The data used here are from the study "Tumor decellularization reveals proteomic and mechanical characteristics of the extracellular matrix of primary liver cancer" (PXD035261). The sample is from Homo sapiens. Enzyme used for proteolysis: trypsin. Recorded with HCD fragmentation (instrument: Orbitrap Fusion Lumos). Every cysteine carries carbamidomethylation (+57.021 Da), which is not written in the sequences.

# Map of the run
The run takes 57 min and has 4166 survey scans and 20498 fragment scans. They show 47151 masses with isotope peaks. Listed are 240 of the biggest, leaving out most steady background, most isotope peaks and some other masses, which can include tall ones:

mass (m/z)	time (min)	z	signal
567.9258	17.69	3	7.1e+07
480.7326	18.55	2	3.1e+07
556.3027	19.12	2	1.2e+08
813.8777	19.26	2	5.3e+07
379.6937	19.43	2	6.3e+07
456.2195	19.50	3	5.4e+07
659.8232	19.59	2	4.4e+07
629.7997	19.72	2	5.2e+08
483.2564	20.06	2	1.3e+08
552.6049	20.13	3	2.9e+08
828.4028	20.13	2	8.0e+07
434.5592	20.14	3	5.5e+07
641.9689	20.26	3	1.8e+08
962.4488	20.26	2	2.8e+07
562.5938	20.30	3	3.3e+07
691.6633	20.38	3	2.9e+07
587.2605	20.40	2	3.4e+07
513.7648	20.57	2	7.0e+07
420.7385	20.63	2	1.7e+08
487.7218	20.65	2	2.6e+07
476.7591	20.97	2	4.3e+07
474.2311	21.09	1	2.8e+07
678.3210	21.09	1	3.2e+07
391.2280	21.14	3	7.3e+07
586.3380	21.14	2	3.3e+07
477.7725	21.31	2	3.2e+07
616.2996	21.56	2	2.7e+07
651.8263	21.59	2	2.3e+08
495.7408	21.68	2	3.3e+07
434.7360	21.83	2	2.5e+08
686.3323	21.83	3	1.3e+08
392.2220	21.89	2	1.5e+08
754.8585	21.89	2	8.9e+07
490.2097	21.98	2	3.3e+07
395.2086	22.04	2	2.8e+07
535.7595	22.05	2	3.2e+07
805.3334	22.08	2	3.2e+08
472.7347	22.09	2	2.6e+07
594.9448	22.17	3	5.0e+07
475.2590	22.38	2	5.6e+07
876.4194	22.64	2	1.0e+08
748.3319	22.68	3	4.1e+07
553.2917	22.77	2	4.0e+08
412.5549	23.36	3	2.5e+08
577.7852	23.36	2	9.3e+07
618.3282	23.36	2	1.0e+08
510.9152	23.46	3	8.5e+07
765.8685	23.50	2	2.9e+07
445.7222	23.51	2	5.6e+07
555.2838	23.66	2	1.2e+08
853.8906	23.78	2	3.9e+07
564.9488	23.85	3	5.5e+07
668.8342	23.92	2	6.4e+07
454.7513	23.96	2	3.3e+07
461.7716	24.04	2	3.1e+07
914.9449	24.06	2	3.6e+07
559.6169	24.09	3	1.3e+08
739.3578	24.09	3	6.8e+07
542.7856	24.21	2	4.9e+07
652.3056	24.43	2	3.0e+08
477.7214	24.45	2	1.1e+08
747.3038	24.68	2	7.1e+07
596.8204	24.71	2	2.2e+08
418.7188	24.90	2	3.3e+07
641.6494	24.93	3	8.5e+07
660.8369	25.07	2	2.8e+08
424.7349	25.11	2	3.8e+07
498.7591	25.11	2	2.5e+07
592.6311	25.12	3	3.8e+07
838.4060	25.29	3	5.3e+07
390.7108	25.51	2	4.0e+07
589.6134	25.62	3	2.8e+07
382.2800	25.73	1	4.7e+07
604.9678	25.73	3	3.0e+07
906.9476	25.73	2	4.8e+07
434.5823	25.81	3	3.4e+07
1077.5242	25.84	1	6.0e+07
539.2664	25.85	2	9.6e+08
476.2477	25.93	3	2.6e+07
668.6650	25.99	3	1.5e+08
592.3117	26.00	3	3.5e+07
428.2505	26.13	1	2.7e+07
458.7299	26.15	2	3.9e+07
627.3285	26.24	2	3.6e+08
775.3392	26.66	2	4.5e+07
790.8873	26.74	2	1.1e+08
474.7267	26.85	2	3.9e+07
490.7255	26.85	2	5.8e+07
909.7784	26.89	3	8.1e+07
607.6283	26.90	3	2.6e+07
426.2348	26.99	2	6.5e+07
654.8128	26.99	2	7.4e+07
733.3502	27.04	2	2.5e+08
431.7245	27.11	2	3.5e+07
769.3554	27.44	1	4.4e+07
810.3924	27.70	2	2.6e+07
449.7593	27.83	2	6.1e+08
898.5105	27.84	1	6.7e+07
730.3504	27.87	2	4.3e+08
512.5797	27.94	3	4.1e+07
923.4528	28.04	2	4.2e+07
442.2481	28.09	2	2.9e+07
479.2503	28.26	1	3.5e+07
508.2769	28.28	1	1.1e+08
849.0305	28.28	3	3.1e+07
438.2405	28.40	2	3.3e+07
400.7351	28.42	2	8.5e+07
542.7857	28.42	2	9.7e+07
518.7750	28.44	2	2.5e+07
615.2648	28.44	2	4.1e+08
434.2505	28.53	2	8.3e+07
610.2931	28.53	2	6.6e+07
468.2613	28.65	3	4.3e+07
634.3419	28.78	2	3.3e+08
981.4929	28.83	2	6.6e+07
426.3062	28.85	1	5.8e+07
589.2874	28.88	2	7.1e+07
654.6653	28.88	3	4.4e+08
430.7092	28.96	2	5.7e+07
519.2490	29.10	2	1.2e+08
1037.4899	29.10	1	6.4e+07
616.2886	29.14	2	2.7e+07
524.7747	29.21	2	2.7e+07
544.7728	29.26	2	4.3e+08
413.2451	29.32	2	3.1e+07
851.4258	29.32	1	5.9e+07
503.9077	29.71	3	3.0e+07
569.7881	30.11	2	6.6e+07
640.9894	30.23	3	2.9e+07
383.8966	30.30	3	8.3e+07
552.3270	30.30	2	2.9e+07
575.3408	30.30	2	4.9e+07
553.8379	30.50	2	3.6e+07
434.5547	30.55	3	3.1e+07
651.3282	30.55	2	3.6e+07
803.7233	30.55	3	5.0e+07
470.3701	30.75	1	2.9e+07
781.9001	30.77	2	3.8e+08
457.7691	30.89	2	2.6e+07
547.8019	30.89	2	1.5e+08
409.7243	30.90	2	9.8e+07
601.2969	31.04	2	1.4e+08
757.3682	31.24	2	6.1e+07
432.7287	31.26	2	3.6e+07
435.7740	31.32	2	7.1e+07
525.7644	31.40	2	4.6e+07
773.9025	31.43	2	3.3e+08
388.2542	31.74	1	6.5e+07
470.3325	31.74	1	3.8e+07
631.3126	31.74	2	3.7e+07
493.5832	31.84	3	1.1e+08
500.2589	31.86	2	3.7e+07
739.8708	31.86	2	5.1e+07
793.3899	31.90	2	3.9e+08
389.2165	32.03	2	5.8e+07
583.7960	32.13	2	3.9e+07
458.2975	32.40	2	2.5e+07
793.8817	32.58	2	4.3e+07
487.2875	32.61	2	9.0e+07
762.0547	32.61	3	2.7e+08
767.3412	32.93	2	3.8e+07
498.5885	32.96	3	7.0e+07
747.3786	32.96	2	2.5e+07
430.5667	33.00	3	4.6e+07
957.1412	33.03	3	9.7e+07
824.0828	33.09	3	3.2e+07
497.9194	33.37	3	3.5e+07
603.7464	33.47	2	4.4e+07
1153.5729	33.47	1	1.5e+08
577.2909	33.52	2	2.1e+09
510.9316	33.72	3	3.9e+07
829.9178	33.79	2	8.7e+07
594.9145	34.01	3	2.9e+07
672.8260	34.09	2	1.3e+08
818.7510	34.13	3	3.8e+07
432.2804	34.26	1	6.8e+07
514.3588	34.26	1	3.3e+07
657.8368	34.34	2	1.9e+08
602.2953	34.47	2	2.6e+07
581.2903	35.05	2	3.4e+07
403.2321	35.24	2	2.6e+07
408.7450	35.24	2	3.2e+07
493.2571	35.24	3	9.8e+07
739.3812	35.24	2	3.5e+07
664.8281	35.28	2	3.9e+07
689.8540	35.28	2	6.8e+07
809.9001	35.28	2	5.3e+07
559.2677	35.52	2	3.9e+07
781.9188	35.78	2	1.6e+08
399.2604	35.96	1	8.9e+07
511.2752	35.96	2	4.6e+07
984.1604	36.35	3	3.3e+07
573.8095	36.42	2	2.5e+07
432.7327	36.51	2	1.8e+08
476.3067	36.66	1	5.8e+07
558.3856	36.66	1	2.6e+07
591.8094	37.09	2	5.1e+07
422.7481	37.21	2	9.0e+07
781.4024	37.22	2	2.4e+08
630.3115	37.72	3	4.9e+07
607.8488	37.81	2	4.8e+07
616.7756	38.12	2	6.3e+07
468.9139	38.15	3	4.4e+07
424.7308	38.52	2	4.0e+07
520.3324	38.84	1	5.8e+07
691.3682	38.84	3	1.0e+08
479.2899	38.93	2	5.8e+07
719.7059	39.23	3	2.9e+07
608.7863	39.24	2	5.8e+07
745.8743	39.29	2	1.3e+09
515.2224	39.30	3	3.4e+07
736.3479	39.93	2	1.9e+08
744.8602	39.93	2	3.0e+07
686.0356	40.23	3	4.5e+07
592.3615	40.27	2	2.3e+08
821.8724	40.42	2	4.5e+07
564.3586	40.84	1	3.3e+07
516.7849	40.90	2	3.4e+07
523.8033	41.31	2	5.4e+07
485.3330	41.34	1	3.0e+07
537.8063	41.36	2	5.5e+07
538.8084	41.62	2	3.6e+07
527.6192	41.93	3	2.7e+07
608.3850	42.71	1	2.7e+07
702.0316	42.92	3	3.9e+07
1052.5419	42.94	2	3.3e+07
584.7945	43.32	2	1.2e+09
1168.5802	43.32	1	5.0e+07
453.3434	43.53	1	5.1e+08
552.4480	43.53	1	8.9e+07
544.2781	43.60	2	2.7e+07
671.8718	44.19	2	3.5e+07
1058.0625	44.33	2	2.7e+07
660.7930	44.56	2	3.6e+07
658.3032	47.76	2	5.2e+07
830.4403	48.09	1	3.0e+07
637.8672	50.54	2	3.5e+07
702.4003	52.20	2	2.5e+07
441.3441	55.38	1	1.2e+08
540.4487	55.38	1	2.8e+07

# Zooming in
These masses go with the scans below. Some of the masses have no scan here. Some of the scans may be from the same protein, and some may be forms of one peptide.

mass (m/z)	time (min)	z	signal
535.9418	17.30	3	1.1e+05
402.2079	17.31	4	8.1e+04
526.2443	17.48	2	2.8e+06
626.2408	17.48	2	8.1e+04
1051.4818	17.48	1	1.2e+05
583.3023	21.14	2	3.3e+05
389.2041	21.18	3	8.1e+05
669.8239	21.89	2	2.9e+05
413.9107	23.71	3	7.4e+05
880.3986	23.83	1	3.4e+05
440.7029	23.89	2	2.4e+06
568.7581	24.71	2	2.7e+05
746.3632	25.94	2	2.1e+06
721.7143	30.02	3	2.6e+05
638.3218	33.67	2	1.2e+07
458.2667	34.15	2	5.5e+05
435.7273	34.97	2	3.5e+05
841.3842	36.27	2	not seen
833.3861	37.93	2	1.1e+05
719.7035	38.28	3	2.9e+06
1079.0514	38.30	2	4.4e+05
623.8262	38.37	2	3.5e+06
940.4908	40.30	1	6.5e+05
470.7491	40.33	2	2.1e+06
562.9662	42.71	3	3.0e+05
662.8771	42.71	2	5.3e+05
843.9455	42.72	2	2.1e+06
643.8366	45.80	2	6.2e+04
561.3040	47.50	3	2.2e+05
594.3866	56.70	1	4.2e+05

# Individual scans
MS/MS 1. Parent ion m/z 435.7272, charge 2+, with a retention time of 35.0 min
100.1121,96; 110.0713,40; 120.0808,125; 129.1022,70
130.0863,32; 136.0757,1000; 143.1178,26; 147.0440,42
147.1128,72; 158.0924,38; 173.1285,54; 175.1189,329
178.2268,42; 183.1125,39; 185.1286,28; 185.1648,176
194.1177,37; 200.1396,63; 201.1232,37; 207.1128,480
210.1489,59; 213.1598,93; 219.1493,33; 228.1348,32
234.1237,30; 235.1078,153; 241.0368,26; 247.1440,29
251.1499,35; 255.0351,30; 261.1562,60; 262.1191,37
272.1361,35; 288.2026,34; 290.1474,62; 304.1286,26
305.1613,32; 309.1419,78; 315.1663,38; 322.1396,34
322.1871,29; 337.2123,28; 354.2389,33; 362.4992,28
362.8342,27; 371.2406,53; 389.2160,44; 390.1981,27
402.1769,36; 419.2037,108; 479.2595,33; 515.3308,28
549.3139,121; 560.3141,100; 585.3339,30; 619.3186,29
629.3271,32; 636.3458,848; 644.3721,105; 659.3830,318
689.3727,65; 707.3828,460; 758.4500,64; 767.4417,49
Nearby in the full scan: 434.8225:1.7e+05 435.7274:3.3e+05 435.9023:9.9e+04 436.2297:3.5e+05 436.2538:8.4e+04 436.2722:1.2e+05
Shortlist:
  YASLNFR | 0.98
Protein: Fatty acid synthase (FASN, P49327)
Peaks accounted for: 120.0808 (immonium F); 136.0757 (immonium Y); 158.0924 (y(1)-NH3); 173.1285 (SL-CO internal); 175.1189 (y(1)); 183.1125 (SL-H2O internal); 200.1396 (LN-CO internal); 201.1232 (SL internal); 207.1128 (a(2)); 228.1348 (LN internal); 234.1237 (NF-CO internal); 235.1078 (b(2)); 262.1191 (NF internal); 304.1286 (b(3)-H2O); 305.1613 (y(2)-NH3); 315.1663 (SLN internal); 322.1396 (b(3)); 322.1871 (y(2)); 419.2037 (y(3)-NH3); 549.3139 (y(4)); 619.3186 (y(5)-NH3); 636.3458 (y(5)); 689.3727 (y(6)-H2O); 707.3828 (y(6))

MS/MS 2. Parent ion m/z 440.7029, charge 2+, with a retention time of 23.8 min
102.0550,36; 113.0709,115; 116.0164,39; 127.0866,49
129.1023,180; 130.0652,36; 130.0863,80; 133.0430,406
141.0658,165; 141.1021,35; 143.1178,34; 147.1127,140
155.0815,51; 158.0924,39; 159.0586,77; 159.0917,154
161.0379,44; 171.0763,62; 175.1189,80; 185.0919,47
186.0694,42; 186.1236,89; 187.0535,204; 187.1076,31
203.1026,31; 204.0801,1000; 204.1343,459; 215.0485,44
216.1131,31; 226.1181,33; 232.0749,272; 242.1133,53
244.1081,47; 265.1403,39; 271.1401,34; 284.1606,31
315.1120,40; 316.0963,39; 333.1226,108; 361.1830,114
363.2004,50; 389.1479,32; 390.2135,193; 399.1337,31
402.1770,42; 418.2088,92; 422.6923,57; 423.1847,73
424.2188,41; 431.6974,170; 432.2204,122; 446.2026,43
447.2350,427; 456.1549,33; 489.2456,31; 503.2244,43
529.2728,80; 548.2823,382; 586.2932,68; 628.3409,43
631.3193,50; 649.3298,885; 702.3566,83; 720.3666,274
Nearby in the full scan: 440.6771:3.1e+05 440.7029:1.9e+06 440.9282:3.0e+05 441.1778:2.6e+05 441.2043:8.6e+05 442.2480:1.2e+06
Shortlist:
  CATTGWGK | 0.99
Protein: Chymotrypsinogen B (P00767, Bos taurus) (or a close relative), a common contaminant
Peaks accounted for: 129.1023 (y(1)-H2O); 130.0863 (y(1)-NH3); 133.0430 (a(1)); 147.1127 (y(1)); 159.0917 (immonium W); 185.0919 (TT-H2O internal); 186.1236 (y(2)-H2O); 187.1076 (y(2)-NH3); 203.1026 (TT internal); 204.0801 (a(2)); 204.1343 (y(2)); 216.1131 (GW-CO internal); 232.0749 (b(2)); 244.1081 (GW internal); 315.1120 (b(3)-H2O); 333.1226 (b(3)); 390.2135 (y(3)); 402.1770 (TGWG internal); 431.6974 (precursor-H2O²⁺); 446.2026 (TTGW internal); 447.2350 (y(4)); 548.2823 (y(5)); 631.3193 (y(6)-H2O); 649.3298 (y(6)); 702.3566 (y(7)-H2O); 720.3666 (y(7))

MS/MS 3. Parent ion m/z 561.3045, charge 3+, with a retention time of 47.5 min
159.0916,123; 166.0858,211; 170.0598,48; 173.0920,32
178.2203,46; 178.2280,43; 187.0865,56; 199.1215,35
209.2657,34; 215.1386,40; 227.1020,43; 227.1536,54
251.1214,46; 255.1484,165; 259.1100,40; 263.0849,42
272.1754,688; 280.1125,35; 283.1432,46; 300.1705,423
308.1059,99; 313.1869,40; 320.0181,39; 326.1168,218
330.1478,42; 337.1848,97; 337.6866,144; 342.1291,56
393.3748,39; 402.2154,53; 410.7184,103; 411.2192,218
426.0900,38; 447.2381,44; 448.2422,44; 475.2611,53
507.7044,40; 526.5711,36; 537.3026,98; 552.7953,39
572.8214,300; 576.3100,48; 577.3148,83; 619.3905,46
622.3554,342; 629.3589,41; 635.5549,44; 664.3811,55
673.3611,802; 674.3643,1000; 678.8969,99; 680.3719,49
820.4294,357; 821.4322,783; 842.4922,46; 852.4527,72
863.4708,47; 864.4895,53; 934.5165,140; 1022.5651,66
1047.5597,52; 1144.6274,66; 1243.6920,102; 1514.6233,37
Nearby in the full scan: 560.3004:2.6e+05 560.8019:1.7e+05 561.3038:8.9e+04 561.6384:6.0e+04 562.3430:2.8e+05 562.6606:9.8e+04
Shortlist:
  KPKPPAPEDLAVICF | 0.90
Protein: Long-chain-fatty-acid--CoA ligase 1 (ACSL1, P33121)
Peaks accounted for: 166.0858 (y(1)); 308.1059 (y(2)-H2O); 326.1168 (y(2)); 537.3026 (b(10)²⁺); 572.8214 (b(11)²⁺); 619.3905 (b(6)); 622.3554 (b(12)²⁺); 678.8969 (b(13)²⁺); 1144.6274 (b(11)); 1243.6920 (b(12))

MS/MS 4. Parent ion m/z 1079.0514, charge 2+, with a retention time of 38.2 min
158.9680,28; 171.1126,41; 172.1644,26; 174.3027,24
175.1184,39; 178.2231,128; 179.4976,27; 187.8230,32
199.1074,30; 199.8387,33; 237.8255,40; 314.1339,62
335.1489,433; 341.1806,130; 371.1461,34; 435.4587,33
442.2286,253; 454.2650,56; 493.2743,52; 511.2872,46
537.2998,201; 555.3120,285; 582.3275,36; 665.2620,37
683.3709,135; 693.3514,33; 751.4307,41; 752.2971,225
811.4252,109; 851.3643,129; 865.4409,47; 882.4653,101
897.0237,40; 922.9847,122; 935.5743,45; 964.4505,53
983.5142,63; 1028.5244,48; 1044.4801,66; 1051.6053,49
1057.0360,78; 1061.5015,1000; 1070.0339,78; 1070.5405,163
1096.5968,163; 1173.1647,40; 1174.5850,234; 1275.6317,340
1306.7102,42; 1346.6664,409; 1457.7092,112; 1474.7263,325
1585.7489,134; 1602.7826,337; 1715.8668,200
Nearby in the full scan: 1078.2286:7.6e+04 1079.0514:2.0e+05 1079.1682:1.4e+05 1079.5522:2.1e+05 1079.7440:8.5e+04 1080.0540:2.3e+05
Shortlist:
  TPDKLQQATLPIVSNTDCR | 0.99
Protein: Chymotrypsinogen B (P00767, Bos taurus), a common contaminant
Peaks accounted for: 171.1126 (a(2)); 175.1184 (y(1)); 199.1074 (b(2)); 314.1339 (b(3)); 335.1489 (y(2)); 341.1806 (PDK internal); 442.2286 (b(4)); 454.2650 (PDKL internal); 511.2872 (PIVSN internal); 537.2998 (b(5)-H2O); 555.3120 (b(5)); 665.2620 (y(5)); 683.3709 (b(6)); 752.2971 (y(6)); 811.4252 (b(7)); 851.3643 (y(7)); 865.4409 (b(8)-NH3); 882.4653 (b(8)); 964.4505 (y(8)); 983.5142 (b(9)); 1028.5244 (y(18)²⁺); 1044.4801 (y(9)-NH3); 1061.5015 (y(9)); 1070.0339 (precursor-H2O²⁺); 1070.5405 (precursor-NH3²⁺); 1096.5968 (b(10)); 1174.5850 (y(10)); 1275.6317 (y(11)); 1346.6664 (y(12)); 1457.7092 (y(13)-NH3); 1474.7263 (y(13)); 1585.7489 (y(14)-NH3); 1602.7826 (y(14)); 1715.8668 (y(15))

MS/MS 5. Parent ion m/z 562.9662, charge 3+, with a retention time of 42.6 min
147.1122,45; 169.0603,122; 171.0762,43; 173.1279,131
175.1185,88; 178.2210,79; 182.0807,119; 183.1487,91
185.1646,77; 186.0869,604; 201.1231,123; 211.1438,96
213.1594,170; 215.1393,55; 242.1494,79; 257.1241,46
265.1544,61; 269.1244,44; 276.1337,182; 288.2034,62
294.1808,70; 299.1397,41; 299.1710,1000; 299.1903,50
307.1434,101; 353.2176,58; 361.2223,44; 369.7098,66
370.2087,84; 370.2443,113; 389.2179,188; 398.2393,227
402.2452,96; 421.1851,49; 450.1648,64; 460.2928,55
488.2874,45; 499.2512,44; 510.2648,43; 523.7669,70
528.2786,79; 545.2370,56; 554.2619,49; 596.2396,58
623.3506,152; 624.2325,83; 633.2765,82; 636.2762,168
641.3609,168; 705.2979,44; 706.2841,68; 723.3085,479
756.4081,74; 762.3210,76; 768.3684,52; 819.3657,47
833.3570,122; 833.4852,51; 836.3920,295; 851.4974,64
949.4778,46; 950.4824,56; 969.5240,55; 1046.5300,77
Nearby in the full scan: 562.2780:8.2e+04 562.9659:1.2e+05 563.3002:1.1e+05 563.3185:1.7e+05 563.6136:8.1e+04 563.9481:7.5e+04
Shortlist:
  LQQASLPLLSNTNCK | 0.99
Protein: Chymotrypsinogen A (P00766, Bos taurus), a common contaminant
Peaks accounted for: 147.1122 (y(1)); 242.1494 (b(2)); 307.1434 (y(2)); 370.2087 (b(3)); 421.1851 (y(3)); 510.2648 (b(5)-H2O); 523.7669 (y(9)²⁺); 528.2786 (b(5)); 623.3506 (b(6)-H2O); 636.2762 (y(5)); 641.3609 (b(6)); 705.2979 (y(6)-H2O); 706.2841 (y(6)-NH3); 723.3085 (y(6)); 819.3657 (y(7)-NH3); 833.4852 (b(8)-H2O); 836.3920 (y(7)); 851.4974 (b(8)); 949.4778 (y(8)); 1046.5300 (y(9))

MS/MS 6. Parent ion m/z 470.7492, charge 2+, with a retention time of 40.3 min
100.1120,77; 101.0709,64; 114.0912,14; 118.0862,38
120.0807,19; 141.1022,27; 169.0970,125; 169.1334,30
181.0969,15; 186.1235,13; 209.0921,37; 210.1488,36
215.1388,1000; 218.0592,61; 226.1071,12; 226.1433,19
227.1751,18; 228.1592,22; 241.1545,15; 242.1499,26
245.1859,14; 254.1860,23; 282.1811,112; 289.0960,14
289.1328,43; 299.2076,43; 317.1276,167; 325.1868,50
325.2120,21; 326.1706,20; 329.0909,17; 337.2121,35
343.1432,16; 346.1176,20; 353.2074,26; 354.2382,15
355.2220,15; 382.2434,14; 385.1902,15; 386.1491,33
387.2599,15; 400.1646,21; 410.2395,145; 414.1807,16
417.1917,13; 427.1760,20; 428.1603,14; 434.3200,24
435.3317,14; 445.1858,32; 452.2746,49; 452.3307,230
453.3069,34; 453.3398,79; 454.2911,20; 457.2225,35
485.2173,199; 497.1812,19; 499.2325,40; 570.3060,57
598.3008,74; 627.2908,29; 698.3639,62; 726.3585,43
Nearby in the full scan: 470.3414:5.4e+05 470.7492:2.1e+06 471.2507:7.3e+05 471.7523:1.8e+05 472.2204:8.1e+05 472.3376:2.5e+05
Shortlist:
  CGVPAIQPV | 0.99
Protein: Chymotrypsinogen B (P00767, Bos taurus), a common contaminant
Peaks accounted for: 101.0709 (immonium Q); 118.0862 (y(1)); 141.1022 (PA-CO internal); 169.0970 (PA internal); 215.1388 (y(2)); 218.0592 (b(2)); 242.1499 (IQ internal); 282.1811 (PAI internal); 289.1328 (a(3)); 317.1276 (b(3)); 325.1868 (y(3)-H2O); 326.1706 (y(3)-NH3); 410.2395 (PAIQ internal); 414.1807 (b(4)); 457.2225 (a(5)); 485.2173 (b(5)); 570.3060 (a(6)); 598.3008 (b(6)); 698.3639 (a(7)); 726.3585 (b(7))

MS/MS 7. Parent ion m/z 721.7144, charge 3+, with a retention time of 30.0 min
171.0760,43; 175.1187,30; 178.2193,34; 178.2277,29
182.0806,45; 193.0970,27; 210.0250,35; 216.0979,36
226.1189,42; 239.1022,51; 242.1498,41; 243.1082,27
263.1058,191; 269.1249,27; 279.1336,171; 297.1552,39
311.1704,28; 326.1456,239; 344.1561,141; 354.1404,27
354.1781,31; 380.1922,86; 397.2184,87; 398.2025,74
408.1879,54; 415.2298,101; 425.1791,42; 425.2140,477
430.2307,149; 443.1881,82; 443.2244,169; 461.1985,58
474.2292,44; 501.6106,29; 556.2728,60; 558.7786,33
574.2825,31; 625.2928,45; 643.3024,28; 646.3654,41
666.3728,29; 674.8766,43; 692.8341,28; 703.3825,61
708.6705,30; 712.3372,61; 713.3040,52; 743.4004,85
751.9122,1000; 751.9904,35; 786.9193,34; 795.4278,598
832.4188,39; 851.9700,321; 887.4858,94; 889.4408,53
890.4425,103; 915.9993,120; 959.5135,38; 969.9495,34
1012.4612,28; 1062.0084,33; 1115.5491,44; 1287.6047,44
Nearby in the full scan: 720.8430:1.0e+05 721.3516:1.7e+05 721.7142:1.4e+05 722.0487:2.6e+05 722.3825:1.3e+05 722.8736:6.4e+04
Shortlist:
  TGSSGALSPGGPQAQIAPRPASR | 0.90
Protein: EMILIN-1 (EMILIN1, Q9Y6C2)
Peaks accounted for: 175.1187 (y(1)); 216.0979 (SGA internal); 226.1189 (PQ internal); 242.1498 (QI internal); 297.1552 (PQA internal); 354.1781 (GPQA internal); 425.2140 (PQAQ internal); 443.1881 (b(6)-H2O); 461.1985 (b(6)); 556.2728 (b(7)-H2O); 574.2825 (b(7)); 643.3024 (b(8)-H2O); 646.3654 (y(12)²⁺); 666.3728 (y(6)-NH3); 674.8766 (y(13)²⁺); 703.3825 (y(14)²⁺); 743.4004 (y(15)-NH3²⁺); 751.9122 (y(15)²⁺); 786.9193 (y(16)-NH3²⁺); 795.4278 (y(16)²⁺); 851.9700 (y(17)²⁺); 887.4858 (y(18)²⁺); 915.9993 (y(19)²⁺); 959.5135 (y(20)²⁺)

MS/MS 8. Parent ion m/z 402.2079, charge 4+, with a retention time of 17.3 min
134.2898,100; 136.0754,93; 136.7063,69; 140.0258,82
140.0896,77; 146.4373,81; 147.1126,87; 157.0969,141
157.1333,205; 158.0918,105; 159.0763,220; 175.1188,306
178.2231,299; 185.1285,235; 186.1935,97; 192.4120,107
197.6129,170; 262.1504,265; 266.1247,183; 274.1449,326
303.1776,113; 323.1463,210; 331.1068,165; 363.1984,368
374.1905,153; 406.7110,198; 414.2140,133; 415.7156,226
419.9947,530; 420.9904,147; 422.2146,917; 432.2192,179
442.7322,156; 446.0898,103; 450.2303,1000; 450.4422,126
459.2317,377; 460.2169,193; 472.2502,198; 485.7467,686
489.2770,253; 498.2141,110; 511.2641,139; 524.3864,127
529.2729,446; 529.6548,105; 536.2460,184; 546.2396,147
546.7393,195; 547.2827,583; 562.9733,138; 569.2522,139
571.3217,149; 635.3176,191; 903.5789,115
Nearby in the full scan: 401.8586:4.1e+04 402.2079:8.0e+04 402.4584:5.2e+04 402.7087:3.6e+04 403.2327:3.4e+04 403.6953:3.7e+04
Shortlist:
  LAVHHQGSASAPSTSR | 0.99
Protein: Mitochondrial glutamate carrier 2 (SLC25A18, Q9H1K4)
Peaks accounted for: 157.1333 (a(2)); 158.0918 (y(1)-NH3); 159.0763 (SA internal); 175.1188 (y(1)); 185.1285 (b(2)); 262.1504 (y(2)); 266.1247 (HQ internal); 274.1449 (y(5)²⁺); 323.1463 (HQG internal); 363.1984 (y(3)); 374.1905 (VHH internal); 406.7110 (b(8)-H2O²⁺); 415.7156 (b(8)²⁺); 432.2192 (y(4)-H2O); 450.2303 (y(4)); 485.7467 (b(10)-H2O²⁺); 529.2729 (y(5)-H2O); 547.2827 (y(5))

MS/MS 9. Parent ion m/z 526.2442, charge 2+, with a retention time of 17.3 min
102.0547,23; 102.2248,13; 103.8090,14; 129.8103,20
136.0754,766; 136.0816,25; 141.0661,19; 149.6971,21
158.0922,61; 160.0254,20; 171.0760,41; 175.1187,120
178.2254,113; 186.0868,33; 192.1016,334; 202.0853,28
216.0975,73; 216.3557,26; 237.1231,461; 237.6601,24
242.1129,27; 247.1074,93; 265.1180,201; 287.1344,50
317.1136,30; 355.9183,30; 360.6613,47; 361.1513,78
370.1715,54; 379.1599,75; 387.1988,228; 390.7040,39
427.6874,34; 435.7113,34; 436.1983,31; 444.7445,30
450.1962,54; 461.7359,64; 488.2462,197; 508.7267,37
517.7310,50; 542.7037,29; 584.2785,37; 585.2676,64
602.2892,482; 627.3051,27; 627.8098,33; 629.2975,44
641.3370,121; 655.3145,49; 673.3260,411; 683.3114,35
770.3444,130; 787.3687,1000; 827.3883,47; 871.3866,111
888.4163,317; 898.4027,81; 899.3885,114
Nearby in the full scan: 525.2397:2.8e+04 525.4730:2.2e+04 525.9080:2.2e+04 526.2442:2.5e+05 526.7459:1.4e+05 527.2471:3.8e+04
Shortlist:
  YTNANTPDR | 0.99
Protein: Chymotrypsinogen A (P00766, Bos taurus), a common contaminant
Peaks accounted for: 136.0754 (immonium Y); 158.0922 (y(1)-NH3); 175.1187 (y(1)); 186.0868 (NA internal); 216.0975 (TN internal); 237.1231 (a(2)); 247.1074 (b(2)-H2O); 265.1180 (b(2)); 287.1344 (TNA internal); 361.1513 (b(3)-H2O); 370.1715 (y(3)-NH3); 379.1599 (b(3)); 387.1988 (y(3)); 435.7113 (y(8)-H2O²⁺); 436.1983 (y(8)-NH3²⁺); 450.1962 (b(4)); 488.2462 (y(4)); 517.7310 (precursor-NH3²⁺); 584.2785 (y(5)-H2O); 585.2676 (y(5)-NH3); 602.2892 (y(5)); 655.3145 (y(6)-H2O); 673.3260 (y(6)); 770.3444 (y(7)-NH3); 787.3687 (y(7)); 871.3866 (y(8)-NH3); 888.4163 (y(8))

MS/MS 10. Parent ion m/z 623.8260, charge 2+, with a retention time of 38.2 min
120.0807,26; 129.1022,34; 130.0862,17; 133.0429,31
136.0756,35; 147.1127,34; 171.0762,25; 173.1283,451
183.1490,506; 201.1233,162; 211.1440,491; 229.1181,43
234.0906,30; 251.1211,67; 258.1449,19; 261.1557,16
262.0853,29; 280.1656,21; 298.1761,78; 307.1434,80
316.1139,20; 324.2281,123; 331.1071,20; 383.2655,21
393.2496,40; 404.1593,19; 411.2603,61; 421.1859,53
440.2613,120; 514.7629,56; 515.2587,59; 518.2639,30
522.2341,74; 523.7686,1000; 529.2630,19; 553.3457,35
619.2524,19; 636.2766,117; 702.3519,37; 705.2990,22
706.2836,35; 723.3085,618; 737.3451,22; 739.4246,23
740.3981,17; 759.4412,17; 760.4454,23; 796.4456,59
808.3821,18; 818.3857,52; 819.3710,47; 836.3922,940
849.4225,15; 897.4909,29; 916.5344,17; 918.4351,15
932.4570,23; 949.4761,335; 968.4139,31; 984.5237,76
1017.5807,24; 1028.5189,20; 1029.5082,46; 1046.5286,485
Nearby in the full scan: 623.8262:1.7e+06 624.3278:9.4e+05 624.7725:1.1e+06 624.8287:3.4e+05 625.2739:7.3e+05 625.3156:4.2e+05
Relative to scan 5, the neutral mass is about 440.24 Da lighter. Recurring here: that scan's y(2), y(3), y(5), y(6), y(7), y(8), y(9) and y(9)²⁺. Moved by the same mass: that scan's b(6) to 201.1233 (b(2) here), b(8) to 411.2603 (b(4) here).
Shortlist:
  SLPLLSNTNCK | 0.99
Protein: Chymotrypsinogen A (P00766, Bos taurus), a common contaminant
Peaks accounted for: 129.1022 (y(1)-H2O); 130.0862 (y(1)-NH3); 133.0429 (immonium C(cam)); 147.1127 (y(1)); 173.1283 (a(2)); 183.1490 (LP-CO internal); 201.1233 (b(2)); 211.1440 (LP internal); 280.1656 (b(3)-H2O); 298.1761 (b(3)); 307.1434 (y(2)); 324.2281 (LPL internal); 383.2655 (a(4)); 393.2496 (b(4)-H2O); 404.1593 (y(3)-NH3); 411.2603 (b(4)); 421.1859 (y(3)); 514.7629 (y(9)-H2O²⁺); 515.2587 (y(9)-NH3²⁺); 522.2341 (y(4)); 523.7686 (y(9)²⁺); 619.2524 (y(5)-NH3); 636.2766 (y(5)); 705.2990 (y(6)-H2O); 706.2836 (y(6)-NH3); 723.3085 (y(6)); 818.3857 (y(7)-H2O); 819.3710 (y(7)-NH3); 836.3922 (y(7)); 932.4570 (y(8)-NH3); 949.4761 (y(8)); 1028.5189 (y(9)-H2O); 1029.5082 (y(9)-NH3); 1046.5286 (y(9))

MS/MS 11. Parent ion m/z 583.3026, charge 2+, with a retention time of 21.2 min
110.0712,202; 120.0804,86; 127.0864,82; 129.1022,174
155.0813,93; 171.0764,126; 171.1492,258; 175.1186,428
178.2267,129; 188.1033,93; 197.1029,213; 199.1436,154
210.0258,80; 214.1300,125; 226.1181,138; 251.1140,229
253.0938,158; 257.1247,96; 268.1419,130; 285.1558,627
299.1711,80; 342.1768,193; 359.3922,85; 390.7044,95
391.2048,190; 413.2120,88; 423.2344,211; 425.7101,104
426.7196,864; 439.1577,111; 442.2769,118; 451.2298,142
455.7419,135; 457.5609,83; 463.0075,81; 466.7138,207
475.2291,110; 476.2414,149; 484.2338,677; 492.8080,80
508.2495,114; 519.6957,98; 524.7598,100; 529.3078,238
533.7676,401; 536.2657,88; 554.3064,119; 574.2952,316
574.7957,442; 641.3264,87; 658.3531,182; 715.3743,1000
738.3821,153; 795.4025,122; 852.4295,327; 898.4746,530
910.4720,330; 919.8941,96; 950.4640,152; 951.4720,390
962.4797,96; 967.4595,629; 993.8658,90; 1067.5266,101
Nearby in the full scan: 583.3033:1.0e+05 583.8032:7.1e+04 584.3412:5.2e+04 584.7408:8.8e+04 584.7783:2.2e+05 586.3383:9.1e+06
Shortlist:
  VVDHGESGPLR | 0.99
Protein: Protein transport protein Sec24C (SEC24C, P53992)
Peaks accounted for: 110.0712 (immonium H); 127.0864 (GP-CO internal); 155.0813 (GP internal); 171.1492 (a(2)); 175.1186 (y(1)); 199.1436 (b(2)); 253.0938 (DH internal); 423.2344 (a(4)); 426.7196 (y(8)²⁺); 439.1577 (DHGE internal); 442.2769 (y(4)); 451.2298 (b(4)); 475.2291 (y(9)-H2O²⁺); 484.2338 (y(9)²⁺); 508.2495 (b(5)); 524.7598 (y(10)-H2O²⁺); 529.3078 (y(5)); 533.7676 (y(10)²⁺); 574.2952 (precursor-H2O²⁺); 574.7957 (precursor-H2O²⁺ M+1); 641.3264 (y(6)-NH3); 658.3531 (y(6)); 715.3743 (y(7)); 852.4295 (y(8)); 967.4595 (y(9))

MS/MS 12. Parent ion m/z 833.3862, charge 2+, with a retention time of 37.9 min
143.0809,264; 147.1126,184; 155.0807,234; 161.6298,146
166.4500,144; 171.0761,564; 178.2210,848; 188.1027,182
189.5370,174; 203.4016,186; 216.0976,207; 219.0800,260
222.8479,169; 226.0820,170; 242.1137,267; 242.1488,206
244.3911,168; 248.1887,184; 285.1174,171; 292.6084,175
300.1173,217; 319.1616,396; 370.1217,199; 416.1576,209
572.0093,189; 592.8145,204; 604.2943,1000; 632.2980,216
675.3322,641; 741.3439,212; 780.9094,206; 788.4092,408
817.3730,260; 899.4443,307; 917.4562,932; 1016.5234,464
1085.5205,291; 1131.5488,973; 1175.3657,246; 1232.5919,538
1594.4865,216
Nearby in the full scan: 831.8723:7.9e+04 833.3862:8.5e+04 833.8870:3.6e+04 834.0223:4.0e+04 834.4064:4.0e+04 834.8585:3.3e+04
Shortlist:
  MSNTTDVELAGLDGDK | 0.99
Protein: Protein transport protein Sec24C (SEC24C, P53992)
Peaks accounted for: 147.1126 (y(1)); 188.1027 (NT-CO internal); 216.0976 (NT internal); 219.0800 (b(2)); 242.1488 (LAG internal); 319.1616 (y(3)); 416.1576 (b(4)-H2O); 604.2943 (y(6)); 675.3322 (y(7)); 788.4092 (y(8)); 899.4443 (y(9)-H2O); 917.4562 (y(9)); 1016.5234 (y(10)); 1131.5488 (y(11)); 1232.5919 (b(12))

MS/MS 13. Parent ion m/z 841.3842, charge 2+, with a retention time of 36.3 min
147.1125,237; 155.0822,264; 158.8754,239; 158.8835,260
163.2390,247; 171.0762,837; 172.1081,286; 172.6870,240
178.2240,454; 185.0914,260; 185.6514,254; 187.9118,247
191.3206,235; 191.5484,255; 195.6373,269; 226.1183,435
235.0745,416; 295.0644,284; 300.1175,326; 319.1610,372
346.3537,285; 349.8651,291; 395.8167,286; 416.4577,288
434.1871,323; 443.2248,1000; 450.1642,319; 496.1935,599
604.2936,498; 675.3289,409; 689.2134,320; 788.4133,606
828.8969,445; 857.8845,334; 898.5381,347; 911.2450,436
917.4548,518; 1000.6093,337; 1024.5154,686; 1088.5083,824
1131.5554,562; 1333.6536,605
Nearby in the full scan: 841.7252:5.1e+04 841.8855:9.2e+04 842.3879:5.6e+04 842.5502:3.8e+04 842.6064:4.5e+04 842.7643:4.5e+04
Relative to scan 12, the neutral mass is about 16.00 Da heavier. Recurring here: that scan's y(1), y(3), y(6), y(7), y(8), y(9) and y(11). Shifted by that mass: scan 12's b(2) to 235.0745.
Shortlist:
  M[+15.9949]SNTTDVELAGLDGDK | 0.99
Protein: Protein transport protein Sec24C (SEC24C, P53992)
Peaks accounted for: 147.1125 (y(1)); 171.0762 (b(2)-CH4SO); 235.0745 (b(2)); 319.1610 (y(3)); 434.1871 (y(4)); 450.1642 (b(4)); 604.2936 (y(6)); 675.3289 (y(7)); 788.4133 (y(8)); 917.4548 (y(9)); 1131.5554 (y(11)); 1333.6536 (y(13))

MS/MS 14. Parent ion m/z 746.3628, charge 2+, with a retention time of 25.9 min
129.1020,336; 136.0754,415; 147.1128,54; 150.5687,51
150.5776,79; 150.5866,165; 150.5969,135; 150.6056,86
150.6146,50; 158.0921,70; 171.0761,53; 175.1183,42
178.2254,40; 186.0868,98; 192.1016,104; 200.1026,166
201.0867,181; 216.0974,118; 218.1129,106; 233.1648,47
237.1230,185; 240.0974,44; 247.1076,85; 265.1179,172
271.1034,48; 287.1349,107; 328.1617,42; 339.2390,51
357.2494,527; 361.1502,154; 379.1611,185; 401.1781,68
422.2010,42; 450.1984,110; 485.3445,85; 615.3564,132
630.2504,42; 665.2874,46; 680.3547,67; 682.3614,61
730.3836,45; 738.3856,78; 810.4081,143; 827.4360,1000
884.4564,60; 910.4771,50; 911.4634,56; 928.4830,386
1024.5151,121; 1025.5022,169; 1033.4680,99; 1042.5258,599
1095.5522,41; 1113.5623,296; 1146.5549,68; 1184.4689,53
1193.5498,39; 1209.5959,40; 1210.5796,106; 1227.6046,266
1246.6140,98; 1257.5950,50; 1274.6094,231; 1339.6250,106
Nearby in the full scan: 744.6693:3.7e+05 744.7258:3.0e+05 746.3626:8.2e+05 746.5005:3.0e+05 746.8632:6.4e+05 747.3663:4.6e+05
Relative to scan 9, the neutral mass is about 440.24 Da heavier. Recurring here: scan 9's b(2), b(3) and b(4). Shifted by that mass: that scan's y(1) to 615.3564 (y(5) here), y(3) to 827.4360 (y(7) here), y(4) to 928.4830 (y(8) here), y(5) to 1042.5258 (y(9) here), y(6) to 1113.5623 (y(10) here).
Shortlist:
  YTNANTPDRLQQA | 0.99
Protein: Chymotrypsinogen A (P00766, Bos taurus), a common contaminant
Peaks accounted for: 136.0754 (immonium Y); 158.0921 (NA-CO internal); 186.0868 (NA internal); 200.1026 (y(2)-H2O); 201.0867 (y(2)-NH3); 216.0974 (TN internal); 218.1129 (y(2)); 237.1230 (a(2)); 247.1076 (b(2)-H2O); 265.1179 (b(2)); 287.1349 (TNA internal); 328.1617 (y(3)-H2O); 361.1502 (b(3)-H2O); 379.1611 (b(3)); 401.1781 (TNAN internal); 422.2010 (a(4)); 450.1984 (b(4)); 615.3564 (y(5)); 665.2874 (b(6)); 730.3836 (y(6)); 738.3856 (PDRLQQ internal); 810.4081 (y(7)-NH3); 827.4360 (y(7)); 910.4771 (y(8)-H2O); 911.4634 (y(8)-NH3); 928.4830 (y(8)); 1024.5151 (y(9)-H2O); 1025.5022 (y(9)-NH3); 1033.4680 (b(9)); 1042.5258 (y(9)); 1095.5522 (y(10)-H2O); 1113.5623 (y(10)); 1146.5549 (b(10)); 1209.5959 (y(11)-H2O); 1210.5796 (y(11)-NH3); 1227.6046 (y(11)); 1246.6140 (a(11)); 1257.5950 (b(11)-NH3); 1274.6094 (b(11))

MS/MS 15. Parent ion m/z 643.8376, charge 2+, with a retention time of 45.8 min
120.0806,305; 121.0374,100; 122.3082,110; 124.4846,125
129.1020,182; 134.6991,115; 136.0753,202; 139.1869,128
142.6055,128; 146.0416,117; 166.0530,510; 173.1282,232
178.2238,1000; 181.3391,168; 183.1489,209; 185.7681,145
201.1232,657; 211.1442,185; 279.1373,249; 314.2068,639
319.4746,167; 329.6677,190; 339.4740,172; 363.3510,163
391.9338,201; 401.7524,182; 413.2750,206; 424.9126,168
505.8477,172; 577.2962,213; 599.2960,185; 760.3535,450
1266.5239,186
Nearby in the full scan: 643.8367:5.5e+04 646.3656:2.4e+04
Shortlist:
  SLLVNPEGPTLM[+15.9949] | 0.99
Protein: Fatty acid synthase (FASN, P49327)
Peaks accounted for: 166.0530 (y(1)); 173.1282 (a(2)); 201.1232 (b(2)); 279.1373 (y(2)); 314.2068 (b(3)); 413.2750 (b(4)); 760.3535 (y(7))

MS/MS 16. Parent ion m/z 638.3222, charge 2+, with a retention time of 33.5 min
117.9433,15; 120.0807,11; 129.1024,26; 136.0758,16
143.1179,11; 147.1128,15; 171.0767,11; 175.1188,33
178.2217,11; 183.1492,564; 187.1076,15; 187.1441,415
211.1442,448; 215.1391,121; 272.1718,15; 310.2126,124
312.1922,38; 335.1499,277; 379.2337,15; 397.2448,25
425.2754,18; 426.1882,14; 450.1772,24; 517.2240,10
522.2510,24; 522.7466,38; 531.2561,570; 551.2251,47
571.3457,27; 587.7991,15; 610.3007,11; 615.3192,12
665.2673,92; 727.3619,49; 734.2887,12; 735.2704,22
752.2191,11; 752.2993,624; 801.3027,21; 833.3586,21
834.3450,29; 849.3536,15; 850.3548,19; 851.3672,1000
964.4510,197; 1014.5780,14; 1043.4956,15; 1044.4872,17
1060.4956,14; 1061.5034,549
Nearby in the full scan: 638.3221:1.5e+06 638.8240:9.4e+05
Relative to scan 4, this peptide measures about 881.46 Da lighter. Recurring here: scan 4's y(1), y(2), y(5), y(6), y(7), y(8) and y(9). Moved by the same mass, divided by the ion's charge: that scan's b(10) to 215.1391 (b(2) here), y(18)²⁺ to 587.7991 (y(10)²⁺ here).
Shortlist:
  TLPIVSNTDCR | 0.99
Protein: Chymotrypsinogen B (P00767, Bos taurus), a common contaminant
Peaks accounted for: 175.1188 (y(1)); 183.1492 (LP-CO internal); 187.1076 (VS internal); 187.1441 (a(2)); 211.1442 (LP internal); 215.1391 (b(2)); 310.2126 (PIV internal); 312.1922 (b(3)); 335.1499 (y(2)); 397.2448 (PIVS internal); 425.2754 (b(4)); 426.1882 (y(7)²⁺); 450.1772 (y(3)); 522.2510 (y(9)-H2O²⁺); 522.7466 (y(9)-NH3²⁺); 531.2561 (y(9)²⁺); 551.2251 (y(4)); 587.7991 (y(10)²⁺); 665.2673 (y(5)); 734.2887 (y(6)-H2O); 735.2704 (y(6)-NH3); 752.2993 (y(6)); 833.3586 (y(7)-H2O); 834.3450 (y(7)-NH3); 851.3672 (y(7)); 964.4510 (y(8)); 1043.4956 (y(9)-H2O); 1044.4872 (y(9)-NH3); 1061.5034 (y(9))

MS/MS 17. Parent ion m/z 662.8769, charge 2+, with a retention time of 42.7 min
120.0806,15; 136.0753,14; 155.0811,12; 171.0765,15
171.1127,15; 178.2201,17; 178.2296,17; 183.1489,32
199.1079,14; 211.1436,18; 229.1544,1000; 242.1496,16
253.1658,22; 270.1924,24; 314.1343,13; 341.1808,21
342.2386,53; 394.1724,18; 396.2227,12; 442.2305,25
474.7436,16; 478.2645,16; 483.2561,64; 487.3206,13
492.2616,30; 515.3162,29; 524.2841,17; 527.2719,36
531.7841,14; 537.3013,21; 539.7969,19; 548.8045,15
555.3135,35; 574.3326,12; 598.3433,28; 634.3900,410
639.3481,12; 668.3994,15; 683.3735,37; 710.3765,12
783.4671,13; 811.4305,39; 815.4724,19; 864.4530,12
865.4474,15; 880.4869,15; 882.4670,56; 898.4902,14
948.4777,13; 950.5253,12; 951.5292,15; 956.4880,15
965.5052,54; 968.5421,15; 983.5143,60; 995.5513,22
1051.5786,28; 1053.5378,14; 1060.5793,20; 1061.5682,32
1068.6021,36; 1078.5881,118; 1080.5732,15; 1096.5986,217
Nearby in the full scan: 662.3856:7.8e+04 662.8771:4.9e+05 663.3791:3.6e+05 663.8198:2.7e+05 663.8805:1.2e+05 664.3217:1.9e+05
Relative to scan 4, the neutral mass is about 832.35 Da lighter. Shared peaks include scan 4's b(3), b(4), b(5), b(6), b(7), b(8), b(9) and b(10). Shifted by that mass: scan 4's y(9) to 229.1544 (y(2) here), y(10) to 342.2386 (y(3) here).
Shortlist:
  TPDKLQQATLPI | 0.99
Protein: Chymotrypsinogen B (P00767, Bos taurus), a common contaminant
Peaks accounted for: 171.1127 (a(2)); 199.1079 (b(2)); 211.1436 (y(2)-H2O); 229.1544 (y(2)); 242.1496 (LQ internal); 314.1343 (b(3)); 341.1808 (PDK internal); 342.2386 (y(3)); 442.2305 (b(4)); 483.2561 (b(9)-H2O²⁺); 492.2616 (b(9)²⁺); 537.3013 (b(5)-H2O); 539.7969 (b(10)-H2O²⁺); 548.8045 (b(10)²⁺); 555.3135 (b(5)); 683.3735 (b(6)); 811.4305 (b(7)); 864.4530 (b(8)-H2O); 865.4474 (b(8)-NH3); 882.4670 (b(8)); 965.5052 (b(9)-H2O); 983.5143 (b(9)); 1068.6021 (a(10)); 1078.5881 (b(10)-H2O); 1096.5986 (b(10))

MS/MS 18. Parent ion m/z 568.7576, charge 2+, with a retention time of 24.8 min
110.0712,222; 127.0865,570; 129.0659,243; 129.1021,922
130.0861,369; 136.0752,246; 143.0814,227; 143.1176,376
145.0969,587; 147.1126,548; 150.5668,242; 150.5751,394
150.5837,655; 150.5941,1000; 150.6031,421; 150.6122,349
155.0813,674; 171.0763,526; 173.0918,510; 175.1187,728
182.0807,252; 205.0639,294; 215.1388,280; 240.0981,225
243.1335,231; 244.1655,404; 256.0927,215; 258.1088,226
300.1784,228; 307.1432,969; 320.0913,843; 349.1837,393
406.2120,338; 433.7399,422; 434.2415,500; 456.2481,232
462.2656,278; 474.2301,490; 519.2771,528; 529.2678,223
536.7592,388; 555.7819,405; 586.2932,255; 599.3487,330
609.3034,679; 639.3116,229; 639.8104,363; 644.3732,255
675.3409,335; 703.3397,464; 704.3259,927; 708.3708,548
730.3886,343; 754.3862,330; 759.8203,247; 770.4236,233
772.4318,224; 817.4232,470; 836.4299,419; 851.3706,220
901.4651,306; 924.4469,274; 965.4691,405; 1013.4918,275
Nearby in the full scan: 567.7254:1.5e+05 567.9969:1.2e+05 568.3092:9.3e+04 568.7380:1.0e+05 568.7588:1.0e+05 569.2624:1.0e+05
Shortlist:
  M[+15.9949]GDSGGPLVCK | 0.99
Protein: Chymotrypsinogen A (P00766, Bos taurus), a common contaminant
Peaks accounted for: 129.1021 (y(1)-H2O); 130.0861 (y(1)-NH3); 147.1126 (y(1)); 205.0639 (b(2)); 256.0927 (b(3)-CH4SO); 307.1432 (y(2)); 320.0913 (b(3)); 406.2120 (y(3)); 536.7592 (precursor-CH4SO²⁺); 730.3886 (y(7)); 817.4232 (y(8))

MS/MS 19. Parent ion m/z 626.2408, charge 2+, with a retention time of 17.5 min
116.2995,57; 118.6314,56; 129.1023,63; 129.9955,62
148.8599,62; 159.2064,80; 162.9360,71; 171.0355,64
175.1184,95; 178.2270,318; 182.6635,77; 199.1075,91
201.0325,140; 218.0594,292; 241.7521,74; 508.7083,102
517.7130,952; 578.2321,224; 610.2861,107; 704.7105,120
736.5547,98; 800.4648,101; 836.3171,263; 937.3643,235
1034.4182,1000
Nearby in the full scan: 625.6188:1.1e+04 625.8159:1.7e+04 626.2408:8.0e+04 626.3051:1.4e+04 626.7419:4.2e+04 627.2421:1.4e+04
Shortlist:
  GCPTEEGCGER | 0.95
Protein: Complement component C7 (C7, P10643)
Peaks accounted for: 175.1184 (y(1)); 199.1075 (PT internal); 218.0594 (b(2)); 508.7083 (y(9)-H2O²⁺); 517.7130 (y(9)²⁺); 578.2321 (y(5)); 836.3171 (y(7)); 937.3643 (y(8)); 1034.4182 (y(9))

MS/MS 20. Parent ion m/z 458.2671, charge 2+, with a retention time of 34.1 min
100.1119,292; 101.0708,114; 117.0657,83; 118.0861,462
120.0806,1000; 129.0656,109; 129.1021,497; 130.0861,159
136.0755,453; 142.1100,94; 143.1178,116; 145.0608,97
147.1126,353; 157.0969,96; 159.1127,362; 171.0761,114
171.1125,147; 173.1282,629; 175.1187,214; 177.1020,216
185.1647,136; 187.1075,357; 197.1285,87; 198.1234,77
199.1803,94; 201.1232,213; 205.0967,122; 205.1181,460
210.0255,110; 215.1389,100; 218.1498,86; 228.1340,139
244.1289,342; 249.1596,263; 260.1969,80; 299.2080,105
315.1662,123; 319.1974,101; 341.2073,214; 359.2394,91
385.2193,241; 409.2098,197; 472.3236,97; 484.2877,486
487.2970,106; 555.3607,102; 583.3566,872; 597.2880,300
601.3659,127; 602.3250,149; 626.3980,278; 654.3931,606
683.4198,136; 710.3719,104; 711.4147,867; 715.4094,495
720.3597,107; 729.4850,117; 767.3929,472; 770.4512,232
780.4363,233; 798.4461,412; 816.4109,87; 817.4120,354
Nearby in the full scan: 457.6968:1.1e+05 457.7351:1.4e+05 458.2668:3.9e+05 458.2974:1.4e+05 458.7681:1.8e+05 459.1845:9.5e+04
Shortlist:
  RLDVVAGSV | 0.99
Protein: EMILIN-1 (EMILIN1, Q9Y6C2)
Peaks accounted for: 118.0861 (y(1)); 187.1075 (y(2)-H2O); 205.1181 (y(2)); 228.1340 (VAG internal); 244.1289 (y(3)-H2O); 315.1662 (y(4)-H2O); 385.2193 (b(3)); 484.2877 (b(4)); 555.3607 (a(5)); 583.3566 (b(5)); 626.3980 (a(6)); 654.3931 (b(6)); 683.4198 (a(7)); 711.4147 (b(7)); 770.4512 (a(8)); 780.4363 (b(8)-H2O); 798.4461 (b(8))

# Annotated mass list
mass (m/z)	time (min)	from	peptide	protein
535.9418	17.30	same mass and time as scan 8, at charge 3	LAVHHQGSASAPSTSR	SLC25A18
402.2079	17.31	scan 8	LAVHHQGSASAPSTSR	SLC25A18
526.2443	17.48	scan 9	YTNANTPDR	Chymotrypsinogen A (P00766) of Bos taurus, a contaminant
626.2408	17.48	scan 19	GCPTEEGCGER	C7
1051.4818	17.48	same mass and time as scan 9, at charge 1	YTNANTPDR	Chymotrypsinogen A (P00766) of Bos taurus, a contaminant
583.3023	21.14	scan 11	VVDHGESGPLR	SEC24C
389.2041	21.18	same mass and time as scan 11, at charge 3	VVDHGESGPLR	SEC24C
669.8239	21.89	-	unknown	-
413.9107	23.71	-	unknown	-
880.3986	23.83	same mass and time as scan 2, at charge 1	CATTGWGK	Chymotrypsinogen B (P00767) of Bos taurus (or a close relative), a contaminant
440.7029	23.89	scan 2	CATTGWGK	Chymotrypsinogen B (P00767) of Bos taurus (or a close relative), a contaminant
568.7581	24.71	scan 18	M[+15.9949]GDSGGPLVCK	Chymotrypsinogen A (P00766) of Bos taurus, a contaminant
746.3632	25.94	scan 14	YTNANTPDRLQQA	Chymotrypsinogen A (P00766) of Bos taurus, a contaminant
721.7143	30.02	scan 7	TGSSGALSPGGPQAQIAPRPASR	EMILIN1
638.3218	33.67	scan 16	TLPIVSNTDCR	Chymotrypsinogen B (P00767) of Bos taurus, a contaminant
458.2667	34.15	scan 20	RLDVVAGSV	EMILIN1
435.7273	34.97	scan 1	YASLNFR	FASN
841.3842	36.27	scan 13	M[+15.9949]SNTTDVELAGLDGDK	SEC24C
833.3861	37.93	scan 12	MSNTTDVELAGLDGDK	SEC24C
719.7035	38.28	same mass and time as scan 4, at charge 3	TPDKLQQATLPIVSNTDCR	Chymotrypsinogen B (P00767) of Bos taurus, a contaminant
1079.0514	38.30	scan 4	TPDKLQQATLPIVSNTDCR	Chymotrypsinogen B (P00767) of Bos taurus, a contaminant
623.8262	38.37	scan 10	SLPLLSNTNCK	Chymotrypsinogen A (P00766) of Bos taurus, a contaminant
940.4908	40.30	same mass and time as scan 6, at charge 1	CGVPAIQPV	Chymotrypsinogen B (P00767) of Bos taurus, a contaminant
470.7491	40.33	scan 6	CGVPAIQPV	Chymotrypsinogen B (P00767) of Bos taurus, a contaminant
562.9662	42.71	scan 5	LQQASLPLLSNTNCK	Chymotrypsinogen A (P00766) of Bos taurus, a contaminant
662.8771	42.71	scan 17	TPDKLQQATLPI	Chymotrypsinogen B (P00767) of Bos taurus, a contaminant
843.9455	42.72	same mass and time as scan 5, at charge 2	LQQASLPLLSNTNCK	Chymotrypsinogen A (P00766) of Bos taurus, a contaminant
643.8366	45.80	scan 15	SLLVNPEGPTLM[+15.9949]	FASN
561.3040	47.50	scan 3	KPKPPAPEDLAVICF	ACSL1
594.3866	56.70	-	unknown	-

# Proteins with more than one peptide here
- Scans 1 and 15: 2 peptides of Fatty acid synthase (FASN, P49327). These scans cover residues 1568-1574 and 2221-2232 of its 2511 residues.
- Scans 2, 4, 6, 16 and 17: 5 peptides of Chymotrypsinogen B (P00767, Bos taurus), a common contaminant. These scans cover residues 1-9, 136-143 and 151-169 of its 245 residues. 1 of the peptides could also come from a close relative.
- Scans 5, 9, 10, 14 and 18: 5 peptides of Chymotrypsinogen A (P00766, Bos taurus), a common contaminant. These scans cover residues 146-169 and 192-202 of its 245 residues.
- Scans 7 and 20: 2 peptides of EMILIN-1 (EMILIN1, Q9Y6C2). These scans cover residues 33-55 and 368-376 of its 1016 residues.
- Scans 11, 12 and 13: 2 peptides of Protein transport protein Sec24C (SEC24C, P53992). These scans cover residues 414-424 and 772-787 of its 1094 residues.